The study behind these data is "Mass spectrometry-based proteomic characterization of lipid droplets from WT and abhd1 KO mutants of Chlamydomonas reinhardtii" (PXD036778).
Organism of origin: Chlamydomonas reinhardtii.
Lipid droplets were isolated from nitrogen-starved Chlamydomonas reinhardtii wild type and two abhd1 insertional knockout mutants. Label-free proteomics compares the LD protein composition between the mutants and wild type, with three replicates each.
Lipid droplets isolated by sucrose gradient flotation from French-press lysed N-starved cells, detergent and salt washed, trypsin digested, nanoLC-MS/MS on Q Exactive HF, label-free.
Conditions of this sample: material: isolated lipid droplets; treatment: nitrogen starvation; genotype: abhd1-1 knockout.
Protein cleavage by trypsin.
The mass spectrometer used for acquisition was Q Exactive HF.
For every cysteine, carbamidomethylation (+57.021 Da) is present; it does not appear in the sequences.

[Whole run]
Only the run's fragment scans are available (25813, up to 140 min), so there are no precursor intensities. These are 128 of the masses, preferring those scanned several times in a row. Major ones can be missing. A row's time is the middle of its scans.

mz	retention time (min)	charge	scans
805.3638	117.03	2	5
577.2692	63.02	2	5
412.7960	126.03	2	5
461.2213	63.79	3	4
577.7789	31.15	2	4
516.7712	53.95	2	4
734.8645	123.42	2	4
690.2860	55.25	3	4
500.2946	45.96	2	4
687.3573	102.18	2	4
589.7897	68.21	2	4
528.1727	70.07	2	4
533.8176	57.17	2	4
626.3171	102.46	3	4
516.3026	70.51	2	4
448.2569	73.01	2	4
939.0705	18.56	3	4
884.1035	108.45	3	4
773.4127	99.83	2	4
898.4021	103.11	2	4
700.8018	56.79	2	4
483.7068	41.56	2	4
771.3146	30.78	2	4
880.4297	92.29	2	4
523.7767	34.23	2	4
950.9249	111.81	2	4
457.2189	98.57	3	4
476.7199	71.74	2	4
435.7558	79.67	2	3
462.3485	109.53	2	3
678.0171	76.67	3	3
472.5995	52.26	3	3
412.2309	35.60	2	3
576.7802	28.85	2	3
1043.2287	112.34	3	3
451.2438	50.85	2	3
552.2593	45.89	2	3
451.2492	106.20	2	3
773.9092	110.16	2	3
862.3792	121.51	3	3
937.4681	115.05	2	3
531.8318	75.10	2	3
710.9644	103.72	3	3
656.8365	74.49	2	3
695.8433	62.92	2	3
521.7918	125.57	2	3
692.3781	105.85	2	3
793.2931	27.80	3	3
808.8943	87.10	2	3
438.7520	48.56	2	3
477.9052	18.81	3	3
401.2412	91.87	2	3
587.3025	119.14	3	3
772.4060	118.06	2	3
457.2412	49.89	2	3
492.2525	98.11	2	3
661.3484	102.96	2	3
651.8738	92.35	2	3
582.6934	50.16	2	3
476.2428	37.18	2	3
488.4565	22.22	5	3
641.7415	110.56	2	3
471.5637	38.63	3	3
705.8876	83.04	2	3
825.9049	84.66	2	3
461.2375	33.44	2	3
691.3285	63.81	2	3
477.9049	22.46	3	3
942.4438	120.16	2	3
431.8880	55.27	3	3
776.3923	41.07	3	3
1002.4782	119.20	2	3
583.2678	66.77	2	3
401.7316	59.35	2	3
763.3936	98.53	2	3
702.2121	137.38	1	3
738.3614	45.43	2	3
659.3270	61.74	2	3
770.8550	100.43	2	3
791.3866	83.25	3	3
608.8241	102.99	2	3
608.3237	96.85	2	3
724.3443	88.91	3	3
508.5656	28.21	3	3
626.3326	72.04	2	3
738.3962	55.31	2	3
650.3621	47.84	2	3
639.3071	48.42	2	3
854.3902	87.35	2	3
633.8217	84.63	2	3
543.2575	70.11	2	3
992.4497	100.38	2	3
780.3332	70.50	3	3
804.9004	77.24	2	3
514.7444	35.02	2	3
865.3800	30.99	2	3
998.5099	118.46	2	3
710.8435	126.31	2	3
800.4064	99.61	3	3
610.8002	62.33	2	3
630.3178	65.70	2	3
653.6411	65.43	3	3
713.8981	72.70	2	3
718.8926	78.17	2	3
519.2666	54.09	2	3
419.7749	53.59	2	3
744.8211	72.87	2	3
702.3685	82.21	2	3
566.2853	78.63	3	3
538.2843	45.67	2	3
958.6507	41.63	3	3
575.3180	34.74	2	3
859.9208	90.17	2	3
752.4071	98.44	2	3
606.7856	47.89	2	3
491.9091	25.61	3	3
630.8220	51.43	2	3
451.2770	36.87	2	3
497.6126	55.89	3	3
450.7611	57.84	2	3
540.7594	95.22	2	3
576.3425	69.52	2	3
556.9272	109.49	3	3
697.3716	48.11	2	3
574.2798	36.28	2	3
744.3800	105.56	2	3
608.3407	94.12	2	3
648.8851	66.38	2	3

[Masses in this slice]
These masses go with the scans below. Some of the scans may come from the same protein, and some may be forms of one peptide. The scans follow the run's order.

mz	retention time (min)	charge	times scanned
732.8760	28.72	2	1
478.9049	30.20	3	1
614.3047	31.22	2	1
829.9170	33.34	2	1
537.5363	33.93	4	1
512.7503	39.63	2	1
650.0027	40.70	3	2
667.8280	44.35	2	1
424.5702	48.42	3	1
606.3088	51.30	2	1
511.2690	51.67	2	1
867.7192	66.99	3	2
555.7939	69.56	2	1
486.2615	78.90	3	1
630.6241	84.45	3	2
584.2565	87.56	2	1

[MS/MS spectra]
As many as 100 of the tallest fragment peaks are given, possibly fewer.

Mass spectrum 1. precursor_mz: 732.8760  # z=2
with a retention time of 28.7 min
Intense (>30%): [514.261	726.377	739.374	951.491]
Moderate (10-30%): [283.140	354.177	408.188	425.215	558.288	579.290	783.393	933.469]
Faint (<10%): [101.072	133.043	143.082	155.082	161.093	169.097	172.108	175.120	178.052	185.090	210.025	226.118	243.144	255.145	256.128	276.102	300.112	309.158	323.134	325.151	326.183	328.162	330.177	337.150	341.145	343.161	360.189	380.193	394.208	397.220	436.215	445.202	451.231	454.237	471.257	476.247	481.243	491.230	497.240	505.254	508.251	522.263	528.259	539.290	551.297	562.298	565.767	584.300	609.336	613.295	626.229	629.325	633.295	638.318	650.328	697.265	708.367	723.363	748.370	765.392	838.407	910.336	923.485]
Peak annotations: 161.093 [y2]; 360.189 [y4]; 514.261 [y6]; 739.374 [y9]; 343.161 [b3]; 471.257 [b4]; 558.288 [b5]; 726.377 [b7]; 951.491 [b10]; 476.247 [b10(2+)]; 143.082 [y2-H2O]; 497.240 [y6-NH3]; 325.151 [b3-H2O]; 638.318 [b6-NH3]; 708.367 [b7-H2O]; 155.082 [internal-PG]; 169.097 [internal-PA]; 226.118 [internal-APG]; 243.144 [internal-NK]; 256.128 [internal-SPA]; 283.140 [internal-PGQ]; 328.162 [internal-GQAA]; 330.177 [internal-NKS]; 354.177 [internal-APGQ]; 380.193 [internal-PGAPG]; 394.208 [internal-PAPGA]; 425.215 [internal-PGQAA]; 445.202 [internal-N(deam)NKS]; 508.251 [internal-PGAPGQ]; 101.072 [immonium Q]
Peptide: IN(deam)NKSPAPGAPGQAAA, probability 55%; else INN(deam)KSPAPGAPGQAAA, probability 30%
The peaks do not settle the modification site.
Source protein: RING-type E3 ubiquitin transferase (CHLRE_03g173900v5, A8IE95)

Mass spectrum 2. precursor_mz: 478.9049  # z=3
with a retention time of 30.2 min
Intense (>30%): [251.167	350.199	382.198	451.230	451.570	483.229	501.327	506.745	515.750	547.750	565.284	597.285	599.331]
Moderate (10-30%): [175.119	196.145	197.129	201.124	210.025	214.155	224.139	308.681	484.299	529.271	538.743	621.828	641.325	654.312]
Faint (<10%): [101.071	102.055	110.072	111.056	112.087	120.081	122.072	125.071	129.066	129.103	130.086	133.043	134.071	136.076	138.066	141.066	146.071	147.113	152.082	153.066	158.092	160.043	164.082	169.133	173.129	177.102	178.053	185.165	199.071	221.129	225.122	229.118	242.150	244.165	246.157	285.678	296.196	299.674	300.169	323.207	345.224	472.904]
Peak annotations: 175.119 [y1]; 501.327 [y4]; 251.167 [y4(2+)]; 308.681 [y5(2+)]; 382.198 [y6(2+)]; 483.229 [y8(2+)]; 547.750 [y9(2+)]; 597.285 [y10(2+)]; 242.150 [b2]; 158.092 [y1-NH3]; 484.299 [y4-NH3]; 599.331 [y5-NH3]; 300.169 [y5-NH3(2+)]; 350.199 [y6-CH4SO(2+)]; 451.230 [y8-CH4SO(2+)]; 515.750 [y9-CH4SO(2+)]; 538.743 [y9-H2O(2+)]; 565.284 [y10-CH4SO(2+)]; 224.139 [b2-H2O]; 225.122 [b2-NH3]; 323.207 [b3-H2O]; 654.312 [b6-H2O]; 101.071 [a1]; 214.155 [a2]; 472.904 [prec-H2O(3+)]; 201.124 [internal-VE-CO]; 229.118 [internal-VE]; 102.055 [immonium E]; 112.087 [immonium R-NH3]
Peptide: QLVESDM(ox)N(deam)GLRR, probability 99%

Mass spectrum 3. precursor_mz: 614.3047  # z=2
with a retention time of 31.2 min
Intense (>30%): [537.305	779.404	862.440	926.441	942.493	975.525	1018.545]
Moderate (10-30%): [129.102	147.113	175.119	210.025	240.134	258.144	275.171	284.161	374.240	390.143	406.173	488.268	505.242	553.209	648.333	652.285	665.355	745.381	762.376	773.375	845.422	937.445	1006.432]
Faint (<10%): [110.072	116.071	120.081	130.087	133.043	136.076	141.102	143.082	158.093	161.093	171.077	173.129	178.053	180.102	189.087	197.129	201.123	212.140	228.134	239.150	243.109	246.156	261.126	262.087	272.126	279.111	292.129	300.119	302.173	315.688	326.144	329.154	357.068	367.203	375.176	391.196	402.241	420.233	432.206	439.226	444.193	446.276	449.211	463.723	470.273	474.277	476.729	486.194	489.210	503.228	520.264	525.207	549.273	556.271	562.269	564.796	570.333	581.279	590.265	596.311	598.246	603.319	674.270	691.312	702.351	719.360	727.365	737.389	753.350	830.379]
Peak annotations: 147.113 [y1]; 275.171 [y2]; 374.240 [y3]; 537.305 [y4]; 665.355 [y5]; 779.404 [y6]; 926.441 [y7]; 463.723 [y7(2+)]; 520.264 [y8(2+)]; 189.087 [b2]; 302.173 [b3]; 449.211 [b4]; 691.312 [b6]; 129.102 [y1-H2O]; 130.087 [y1-NH3]; 258.144 [y2-NH3]; 648.333 [y5-NH3]; 762.376 [y6-NH3]; 862.440 [y7-CH4SO]; 975.525 [y8-CH4SO]; 488.268 [y8-CH4SO(2+)]; 171.077 [b2-H2O]; 284.161 [b3-H2O]; 674.270 [b6-NH3]; 161.093 [a2]; 390.143 [internal-M(ox)NQ]; 391.196 [internal-QYV]; 406.173 [internal-NQY]; 503.228 [internal-LM(ox)NQ]; 505.242 [internal-NQYV]; 553.209 [internal-M(ox)NQY]; 136.076 [immonium Y]
Peptide: TSLM(ox)NQYVQK, probability 99%
Source protein: GTP-binding protein YPTC5 (YPTC5, Q39573)

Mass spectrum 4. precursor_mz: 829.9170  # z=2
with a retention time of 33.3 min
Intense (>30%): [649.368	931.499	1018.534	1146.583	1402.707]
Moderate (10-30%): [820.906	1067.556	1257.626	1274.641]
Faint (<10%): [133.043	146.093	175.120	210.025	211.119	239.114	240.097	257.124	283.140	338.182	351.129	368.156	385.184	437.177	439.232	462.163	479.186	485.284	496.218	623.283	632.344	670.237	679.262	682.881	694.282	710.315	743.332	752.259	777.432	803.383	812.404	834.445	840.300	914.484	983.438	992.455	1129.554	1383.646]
Peak annotations: 175.120 [y1]; 338.182 [y2]; 439.232 [y3]; 649.368 [y5]; 777.432 [y6]; 834.445 [y7]; 931.499 [y8]; 1018.534 [y9]; 1146.583 [y10]; 1274.641 [y11]; 1402.707 [y12]; 257.124 [b2]; 385.184 [b3]; 632.344 [y5-NH3]; 914.484 [y8-NH3]; 1129.554 [y10-NH3]; 1257.626 [y11-NH3]; 239.114 [b2-H2O]; 240.097 [b2-NH3]; 368.156 [b3-NH3]; 496.218 [b4-NH3]; 623.283 [b5-H2O]; 710.315 [b6-H2O]; 992.455 [b9-H2O]; 820.906 [prec-H2O(2+)]; 283.140 [internal-PGQ]
Peptide: QQQQQSPGQPITYR, probability 99%
Source protein: Peptidase C14 caspase domain-containing protein (CHLRE_03g184700v5, A8IRH4)

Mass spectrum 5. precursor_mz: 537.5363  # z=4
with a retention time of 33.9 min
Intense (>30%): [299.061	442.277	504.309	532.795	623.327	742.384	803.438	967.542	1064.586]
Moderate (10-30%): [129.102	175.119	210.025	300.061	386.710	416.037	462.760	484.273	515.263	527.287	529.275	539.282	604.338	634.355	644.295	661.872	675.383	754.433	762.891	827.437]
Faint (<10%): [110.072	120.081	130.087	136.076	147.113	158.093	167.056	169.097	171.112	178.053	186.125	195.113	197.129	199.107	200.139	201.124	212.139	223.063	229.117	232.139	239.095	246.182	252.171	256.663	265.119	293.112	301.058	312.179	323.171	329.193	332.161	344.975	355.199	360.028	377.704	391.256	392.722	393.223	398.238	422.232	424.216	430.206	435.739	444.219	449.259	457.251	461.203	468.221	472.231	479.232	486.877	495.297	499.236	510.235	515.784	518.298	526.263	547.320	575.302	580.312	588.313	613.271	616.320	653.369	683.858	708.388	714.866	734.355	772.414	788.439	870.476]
Peak annotations: 175.119 [y1]; 442.277 [y4]; 742.384 [y7]; 870.476 [y8]; 435.739 [y8(2+)]; 967.542 [y9]; 484.273 [y9(2+)]; 1064.586 [y10]; 532.795 [y10(2+)]; 762.891 [y14(2+)]; 616.320 [y17(3+)]; 200.139 [b2]; 398.238 [b4]; 495.297 [b5]; 312.179 [b6(2+)]; 158.093 [y1-NH3]; 588.313 [y11-H2O(2+)]; 323.171 [internal-PPQ]; 332.161 [internal-PAY]; 424.216 [internal-TPPQ]; 461.203 [internal-PAYE]; 526.263 [internal-PKGQD]; 136.076 [immonium Y]
Peptide: AKTPPQPAYEPPKGQDPAVR, probability 99%
Source protein: Uncharacterized protein (CHLRE_16g685700v5, A8ISB6)

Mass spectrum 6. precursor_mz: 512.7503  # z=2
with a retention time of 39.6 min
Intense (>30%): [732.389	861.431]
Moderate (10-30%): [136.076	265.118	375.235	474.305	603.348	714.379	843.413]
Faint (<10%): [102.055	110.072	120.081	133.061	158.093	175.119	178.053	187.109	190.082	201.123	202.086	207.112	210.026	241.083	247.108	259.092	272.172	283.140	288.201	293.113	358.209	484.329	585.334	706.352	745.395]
Peak annotations: 175.119 [y1]; 288.201 [y2]; 375.235 [y3]; 474.305 [y4]; 603.348 [y5]; 732.389 [y6]; 861.431 [y7]; 293.113 [b2]; 158.093 [y1-NH3]; 358.209 [y3-NH3]; 585.334 [y5-H2O]; 714.379 [y6-H2O]; 843.413 [y7-H2O]; 265.118 [a2]; 187.109 [internal-VS]; 201.123 [internal-SL]; 241.083 [internal-EE-H2O]; 259.092 [internal-EE]; 102.055 [immonium E]; 136.076 [immonium Y]
Peptide: YEEEVSLR, probability 99%

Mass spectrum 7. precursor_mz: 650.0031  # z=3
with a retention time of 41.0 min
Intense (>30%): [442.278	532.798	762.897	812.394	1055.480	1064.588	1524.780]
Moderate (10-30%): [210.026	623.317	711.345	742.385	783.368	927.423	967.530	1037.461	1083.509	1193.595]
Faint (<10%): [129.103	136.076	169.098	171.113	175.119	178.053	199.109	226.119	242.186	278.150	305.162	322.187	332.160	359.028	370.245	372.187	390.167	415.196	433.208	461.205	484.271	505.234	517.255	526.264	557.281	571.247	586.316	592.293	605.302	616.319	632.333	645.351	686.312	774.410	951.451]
Relative to scan 5, this peptide measures about 199.13 Da lighter. The peaks in common include scan 5's y4, y7, y9, y9(2+), y10, y10(2+), y14(2+) and y17(3+). Shifted by that mass: scan 5's b4 to 199.109 (b2 here).
Peak annotations: 175.119 [y1]; 442.278 [y4]; 742.385 [y7]; 967.530 [y9]; 484.271 [y9(2+)]; 1064.588 [y10]; 532.798 [y10(2+)]; 1524.780 [y14]; 762.897 [y14(2+)]; 616.319 [y17(3+)]; 199.109 [b2]; 278.150 [b3-H2O]; 623.317 [b12-H2O(2+)]; 171.113 [a2]; 169.098 [internal-PA]; 226.119 [internal-PQ]; 332.160 [internal-PAY]; 390.167 [internal-YEP]; 461.205 [internal-PAYE]; 526.264 [internal-PKGQD]; 686.312 [internal-PQPAYE]; 136.076 [immonium Y]
Peptide: TPPQPAYEPPKGQDPAVR, probability 90%
Source protein: Uncharacterized protein (CHLRE_16g685700v5, A8ISB6)

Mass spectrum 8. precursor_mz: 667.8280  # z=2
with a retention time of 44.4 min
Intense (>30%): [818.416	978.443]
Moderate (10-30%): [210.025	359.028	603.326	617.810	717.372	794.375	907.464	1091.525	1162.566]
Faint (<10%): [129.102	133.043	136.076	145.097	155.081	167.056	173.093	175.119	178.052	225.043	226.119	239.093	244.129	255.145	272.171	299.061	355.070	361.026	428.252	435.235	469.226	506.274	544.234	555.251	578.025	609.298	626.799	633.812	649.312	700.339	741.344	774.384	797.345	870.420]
Peak annotations: 175.119 [y1]; 272.171 [y2]; 435.235 [y3]; 506.274 [y4]; 603.326 [y5]; 717.372 [y6]; 818.416 [y7]; 978.443 [y8]; 1091.525 [y9]; 1162.566 [y10]; 173.093 [b2]; 244.129 [b3]; 255.145 [y2-NH3]; 700.339 [y6-NH3]; 155.081 [b2-H2O]; 226.119 [b3-H2O]; 145.097 [a2]; 133.043 [immonium C(cam)]; 136.076 [immonium Y]
Peptide: ATALCTNPAYPR, probability 99%
Source protein: Calcium-transporting ATPase (CHLRE_09g388850v5, A0A2K3DDM4)

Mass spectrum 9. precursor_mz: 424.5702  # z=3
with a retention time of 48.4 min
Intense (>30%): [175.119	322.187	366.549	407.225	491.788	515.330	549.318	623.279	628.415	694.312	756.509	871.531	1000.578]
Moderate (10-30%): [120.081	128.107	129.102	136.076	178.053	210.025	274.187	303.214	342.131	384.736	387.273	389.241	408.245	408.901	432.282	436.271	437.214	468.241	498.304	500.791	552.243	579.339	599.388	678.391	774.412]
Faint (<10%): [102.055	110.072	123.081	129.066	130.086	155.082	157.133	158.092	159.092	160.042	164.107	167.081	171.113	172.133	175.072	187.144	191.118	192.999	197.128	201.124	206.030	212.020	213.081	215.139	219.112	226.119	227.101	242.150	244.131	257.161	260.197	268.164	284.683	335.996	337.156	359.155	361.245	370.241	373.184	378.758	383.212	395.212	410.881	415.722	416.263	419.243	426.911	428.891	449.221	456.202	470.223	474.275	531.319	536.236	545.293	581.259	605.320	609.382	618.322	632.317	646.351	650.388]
Peak annotations: 175.119 [y1]; 274.187 [y2]; 387.273 [y3]; 515.330 [y4]; 628.415 [y5]; 756.509 [y6]; 378.758 [y6(2+)]; 871.531 [y7]; 436.271 [y7(2+)]; 1000.578 [y8]; 500.791 [y8(2+)]; 549.318 [y9(2+)]; 366.549 [y9(3+)]; 175.072 [b2]; 158.092 [y1-NH3]; 257.161 [y2-NH3]; 370.241 [y3-NH3]; 498.304 [y4-NH3]; 491.788 [y8-H2O(2+)]; 244.131 [a3]; 227.101 [internal-PE]; 242.150 [internal-LQ]; 342.131 [internal-PED]; 470.223 [internal-PEDK]; 102.055 [immonium E]
Peptide: SSPEDKLQLVR, probability 99%
Source protein: Calcium-transporting ATPase (CHLRE_09g388850v5, A0A2K3DDM4)

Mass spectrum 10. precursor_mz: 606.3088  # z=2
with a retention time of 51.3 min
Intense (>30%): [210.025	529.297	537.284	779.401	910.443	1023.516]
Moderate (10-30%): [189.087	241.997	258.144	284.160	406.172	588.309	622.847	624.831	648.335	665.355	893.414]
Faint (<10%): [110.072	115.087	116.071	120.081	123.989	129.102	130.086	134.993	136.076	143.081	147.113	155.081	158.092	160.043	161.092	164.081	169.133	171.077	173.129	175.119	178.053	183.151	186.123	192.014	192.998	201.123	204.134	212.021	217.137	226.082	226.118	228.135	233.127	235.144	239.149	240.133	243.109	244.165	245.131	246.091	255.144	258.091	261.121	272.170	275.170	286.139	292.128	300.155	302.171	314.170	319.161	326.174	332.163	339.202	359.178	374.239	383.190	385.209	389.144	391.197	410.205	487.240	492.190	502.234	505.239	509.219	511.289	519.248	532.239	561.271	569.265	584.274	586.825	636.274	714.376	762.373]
Relative to scan 3, this peptide measures about 15.99 Da lighter. Shared peaks include that scan's b2, b3, y1, y2, y3, y5 and y6. Shifted by that mass: that scan's y7 to 910.443.
Peak annotations: 147.113 [y1]; 275.170 [y2]; 374.239 [y3]; 665.355 [y5]; 779.401 [y6]; 910.443 [y7]; 1023.516 [y8]; 189.087 [b2]; 302.171 [b3]; 129.102 [y1-H2O]; 130.086 [y1-NH3]; 258.144 [y2-NH3]; 648.335 [y5-NH3]; 762.373 [y6-NH3]; 893.414 [y7-NH3]; 171.077 [b2-H2O]; 284.160 [b3-H2O]; 161.092 [a2]; 173.129 [internal-SL-CO]; 201.123 [internal-SL]; 217.137 [internal-LM-CO]; 228.135 [internal-VQ]; 243.109 [internal-NQ]; 245.131 [internal-LM]; 246.091 [internal-MN]; 292.128 [internal-QY]; 332.163 [internal-SLM]; 391.197 [internal-QYV]; 406.172 [internal-NQY]; 505.239 [internal-NQYV]; 136.076 [immonium Y]
Peptide: TSLMNQYVQK, probability 99%
Source protein: GTP-binding protein YPTC5 (YPTC5, Q39573)

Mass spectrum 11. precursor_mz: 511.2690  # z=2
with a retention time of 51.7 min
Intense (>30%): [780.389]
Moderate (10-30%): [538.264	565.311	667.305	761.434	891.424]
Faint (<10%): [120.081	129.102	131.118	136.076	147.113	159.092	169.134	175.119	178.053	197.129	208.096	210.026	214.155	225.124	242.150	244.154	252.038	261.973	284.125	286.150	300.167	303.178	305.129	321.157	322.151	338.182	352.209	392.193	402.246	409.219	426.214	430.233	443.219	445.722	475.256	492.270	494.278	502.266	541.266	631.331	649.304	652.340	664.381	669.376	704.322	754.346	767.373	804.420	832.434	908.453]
Peak annotations: 175.119 [y1]; 338.182 [y2]; 538.264 [y4]; 667.305 [y5]; 780.389 [y6]; 426.214 [y7(2+)]; 908.453 [y8]; 242.150 [b3]; 321.157 [y2-NH3]; 649.304 [y5-H2O]; 891.424 [y8-NH3]; 445.722 [y8-H2O(2+)]; 214.155 [a3]; 502.266 [prec-H2O(2+)]; 136.076 [immonium Y]
Peptide: LGALEAEYR, probability 95%
Source protein: MSP domain-containing protein (CHLRE_16g676981v5, A0A2K3CVW0)

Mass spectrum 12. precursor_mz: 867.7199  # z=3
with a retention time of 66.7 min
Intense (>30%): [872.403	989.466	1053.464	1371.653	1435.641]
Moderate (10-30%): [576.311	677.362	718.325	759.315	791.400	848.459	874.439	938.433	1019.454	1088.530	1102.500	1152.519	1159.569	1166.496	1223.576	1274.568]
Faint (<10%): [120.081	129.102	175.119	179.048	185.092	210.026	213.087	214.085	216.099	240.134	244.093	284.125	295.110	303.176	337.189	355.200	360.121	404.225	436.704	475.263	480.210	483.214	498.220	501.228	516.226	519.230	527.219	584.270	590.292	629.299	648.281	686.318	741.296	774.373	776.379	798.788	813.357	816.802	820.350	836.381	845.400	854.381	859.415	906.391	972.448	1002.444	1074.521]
Peak annotations: 175.119 [y1]; 303.176 [y2]; 404.225 [y3]; 475.263 [y4]; 576.311 [y5]; 677.362 [y6]; 791.400 [y7]; 938.433 [y8]; 1053.464 [y9]; 1152.519 [y10]; 1223.576 [y11]; 1435.641 [y13]; 718.325 [y13(2+)]; 244.093 [b2]; 501.228 [b4]; 759.315 [b6]; 872.403 [b7]; 436.704 [b7(2+)]; 1019.454 [b8]; 1166.496 [b9]; 774.373 [y7-NH3]; 874.439 [y8-CH4SO]; 989.466 [y9-CH4SO]; 1088.530 [y10-CH4SO]; 1159.569 [y11-CH4SO]; 1371.653 [y13-CH4SO]; 483.214 [b4-H2O]; 741.296 [b6-H2O]; 854.381 [b7-H2O]; 1002.444 [b8-NH3]; 1102.500 [b9-CH4SO]; 216.099 [a2]; 185.092 [internal-PD-CO]; 213.087 [internal-PD]; 284.125 [internal-PDA]; 295.110 [internal-FM(ox)]; 360.121 [internal-M(ox)PD]; 498.220 [internal-PDAVD]; 516.226 [internal-EKEE]; 120.081 [immonium F]
Peptide: NEKEEELFM(ox)PDAVDM(ox)NTTATQR, probability 99%
Source protein: GTP-binding protein YPTC5 (YPTC5, Q39573)

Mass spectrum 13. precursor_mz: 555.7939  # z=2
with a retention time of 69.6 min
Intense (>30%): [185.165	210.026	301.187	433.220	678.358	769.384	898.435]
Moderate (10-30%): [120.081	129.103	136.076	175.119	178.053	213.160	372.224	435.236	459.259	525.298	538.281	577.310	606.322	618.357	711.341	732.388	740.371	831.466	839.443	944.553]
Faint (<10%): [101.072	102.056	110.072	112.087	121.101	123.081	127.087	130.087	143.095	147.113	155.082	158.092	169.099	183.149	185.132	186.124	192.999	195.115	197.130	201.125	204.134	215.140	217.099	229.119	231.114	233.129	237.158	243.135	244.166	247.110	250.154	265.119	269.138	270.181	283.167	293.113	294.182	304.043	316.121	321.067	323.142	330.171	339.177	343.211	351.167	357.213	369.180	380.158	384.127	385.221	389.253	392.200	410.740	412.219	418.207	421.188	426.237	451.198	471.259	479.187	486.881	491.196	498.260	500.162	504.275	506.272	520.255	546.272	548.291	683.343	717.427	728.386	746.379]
Peak annotations: 147.113 [y1]; 204.134 [y2]; 301.187 [y3]; 372.224 [y4]; 459.259 [y5]; 606.322 [y6]; 769.384 [y7]; 898.435 [y8]; 213.160 [b2]; 129.103 [y1-H2O]; 130.087 [y1-NH3]; 186.124 [y2-H2O]; 185.165 [a2]; 102.056 [immonium E]; 120.081 [immonium F]; 136.076 [immonium Y]
Peptide: VLEYFSAPGK, probability 99%
Source protein: PhoD-like phosphatase domain-containing protein (CHLRE_02g074950v5, A0A2K3E031)
Further peaks fit a co-eluting peptide: CCITAAPYR, charge 2, m/z 556.25; its peaks: 175.119 [y1]; 321.067 [b2]; 435.236 [y3]; 506.272 [y4]; 577.310 [y5]; 678.358 [y6]

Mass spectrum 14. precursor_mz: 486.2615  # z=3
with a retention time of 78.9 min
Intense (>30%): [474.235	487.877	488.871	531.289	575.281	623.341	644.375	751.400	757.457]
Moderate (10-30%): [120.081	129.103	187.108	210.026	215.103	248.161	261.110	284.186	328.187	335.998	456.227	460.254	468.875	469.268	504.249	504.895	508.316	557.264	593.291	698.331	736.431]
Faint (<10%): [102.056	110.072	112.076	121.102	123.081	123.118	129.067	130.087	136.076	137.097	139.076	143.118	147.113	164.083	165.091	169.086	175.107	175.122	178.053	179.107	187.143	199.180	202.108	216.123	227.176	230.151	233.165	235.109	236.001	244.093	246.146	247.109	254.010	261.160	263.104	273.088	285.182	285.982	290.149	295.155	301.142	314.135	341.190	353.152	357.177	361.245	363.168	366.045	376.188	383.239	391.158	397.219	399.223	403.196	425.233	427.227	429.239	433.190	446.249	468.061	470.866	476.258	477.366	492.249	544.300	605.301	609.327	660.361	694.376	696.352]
Peak annotations: 147.113 [y1]; 248.161 [y2]; 361.245 [y3]; 508.316 [y4]; 623.341 [y5]; 694.376 [y6]; 751.400 [y7]; 492.249 [b4]; 593.291 [b5]; 129.103 [y1-H2O]; 130.087 [y1-NH3]; 230.151 [y2-H2O]; 246.146 [y4-NH3(2+)]; 403.196 [b3-H2O]; 474.235 [b4-H2O]; 575.281 [b5-H2O]; 102.056 [a1]; 244.093 [internal-GAD]; 357.177 [internal-IGAD]; 376.188 [internal-DFL]; 120.081 [immonium F]; 136.076 [immonium Y]
Peptide: EYKATIGADFLTK, probability 99%
Source protein: GTP-binding protein YPTC5 (YPTC5, Q39573)

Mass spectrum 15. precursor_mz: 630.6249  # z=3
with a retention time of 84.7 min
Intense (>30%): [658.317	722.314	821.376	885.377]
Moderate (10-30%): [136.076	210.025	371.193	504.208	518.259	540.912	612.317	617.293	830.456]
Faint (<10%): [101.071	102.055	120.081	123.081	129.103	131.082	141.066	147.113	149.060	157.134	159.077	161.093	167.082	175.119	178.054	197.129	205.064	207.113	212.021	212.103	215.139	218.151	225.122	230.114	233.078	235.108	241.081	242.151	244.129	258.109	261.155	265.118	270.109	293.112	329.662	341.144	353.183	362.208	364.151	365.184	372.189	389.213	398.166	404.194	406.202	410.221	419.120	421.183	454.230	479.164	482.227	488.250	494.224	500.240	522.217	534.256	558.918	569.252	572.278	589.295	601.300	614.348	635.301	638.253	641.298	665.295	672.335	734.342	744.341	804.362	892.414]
Peak annotations: 147.113 [y1]; 261.155 [y2]; 131.082 [y2(2+)]; 389.213 [y3]; 518.259 [y4]; 665.295 [y5]; 722.314 [y6]; 885.377 [y7]; 159.077 [b2]; 230.114 [b3]; 522.217 [b5]; 635.301 [b6]; 892.414 [b8]; 129.103 [y1-H2O]; 244.129 [y2-NH3]; 372.189 [y3-NH3]; 500.240 [y4-H2O]; 658.317 [y6-CH4SO]; 821.376 [y7-CH4SO]; 141.066 [b2-H2O]; 212.103 [b3-H2O]; 504.208 [b5-H2O]; 617.293 [b6-H2O]; 494.224 [a5]; 205.064 [internal-GM(ox)]; 207.113 [internal-AY-CO]; 235.108 [internal-AY]; 242.151 [internal-LQ]; 258.109 [internal-QE]; 265.118 [internal-YE-CO]; 293.112 [internal-YE]; 353.183 [internal-ELQ-H2O]; 364.151 [internal-AYE]; 371.193 [internal-ELQ]; 534.256 [internal-YELQ]; 101.071 [immonium Q]; 102.055 [immonium E]; 136.076 [immonium Y]
Peptide: GTAYELQEIYGM(ox)EQNK, probability 99%
Source protein: RING-type E3 ubiquitin transferase (CHLRE_03g173900v5, A8IE95)

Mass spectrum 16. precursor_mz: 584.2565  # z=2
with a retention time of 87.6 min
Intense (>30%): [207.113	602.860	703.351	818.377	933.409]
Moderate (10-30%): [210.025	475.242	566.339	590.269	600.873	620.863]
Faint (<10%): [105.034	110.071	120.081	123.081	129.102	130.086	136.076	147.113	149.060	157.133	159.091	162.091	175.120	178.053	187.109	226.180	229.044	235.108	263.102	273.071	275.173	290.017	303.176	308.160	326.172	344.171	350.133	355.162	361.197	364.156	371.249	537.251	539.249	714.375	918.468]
Peak annotations: 175.120 [y1]; 361.197 [y2]; 475.242 [y3]; 590.269 [y4]; 703.351 [y5]; 818.377 [y6]; 933.409 [y7]; 235.108 [b2]; 350.133 [b3]; 344.171 [y2-NH3]; 207.113 [a2]; 263.102 [internal-FD]; 120.081 [immonium F]; 159.091 [immonium W]
Peptide: SFDDLDNWR, probability 99%
Source protein: GTP-binding protein YPTC5 (YPTC5, Q39573)

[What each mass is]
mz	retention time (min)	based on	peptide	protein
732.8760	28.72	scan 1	IN(deam)NKSPAPGAPGQAAA (site uncertain)	RING-type E3 ubiquitin transferase (A8IE95)
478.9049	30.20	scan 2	QLVESDM(ox)N(deam)GLRR	-
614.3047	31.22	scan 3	TSLM(ox)NQYVQK	YPTC5
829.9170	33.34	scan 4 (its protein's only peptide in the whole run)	QQQQQSPGQPITYR	Peptidase C14 caspase domain-containing protein (A8IRH4) (rests on one peptide)
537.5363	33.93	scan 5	AKTPPQPAYEPPKGQDPAVR	Uncharacterized protein (A8ISB6)
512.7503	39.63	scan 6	YEEEVSLR	-
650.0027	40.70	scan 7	TPPQPAYEPPKGQDPAVR	Uncharacterized protein (A8ISB6)
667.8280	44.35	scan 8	ATALCTNPAYPR	Calcium-transporting ATPase (A0A2K3DDM4)
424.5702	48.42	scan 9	SSPEDKLQLVR	Calcium-transporting ATPase (A0A2K3DDM4)
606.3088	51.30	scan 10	TSLMNQYVQK	YPTC5
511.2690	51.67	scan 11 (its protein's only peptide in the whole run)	LGALEAEYR	MSP domain-containing protein (A0A2K3CVW0) (rests on one peptide)
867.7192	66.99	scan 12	NEKEEELFM(ox)PDAVDM(ox)NTTATQR	YPTC5
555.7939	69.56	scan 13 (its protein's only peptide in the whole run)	VLEYFSAPGK	PhoD-like phosphatase domain-containing protein (A0A2K3E031) (rests on one peptide)
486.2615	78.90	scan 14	EYKATIGADFLTK	YPTC5
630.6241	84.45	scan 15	GTAYELQEIYGM(ox)EQNK	RING-type E3 ubiquitin transferase (A8IE95)
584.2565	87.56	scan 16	SFDDLDNWR	YPTC5

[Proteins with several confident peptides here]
- Scans 1 and 15: 2 peptides of RING-type E3 ubiquitin transferase (CHLRE_03g173900v5, A8IE95). These scans cover residues 272-287 and 353-368 of its 368 residues.
- Scans 3, 10, 12, 14 and 16: 4 peptides of GTP-binding protein YPTC5 (YPTC5, Q39573). These scans cover residues 22-31, 36-48, 95-103 and 179-200 of its 206 residues.
- Scans 5 and 7: 2 peptides of Uncharacterized protein (CHLRE_16g685700v5, A8ISB6). These scans cover residues 193-212 of its 216 residues.
- Scans 8 and 9: 2 peptides of Calcium-transporting ATPase (CHLRE_09g388850v5, A0A2K3DDM4). These scans cover residues 691-701 and 951-962 of its 1168 residues.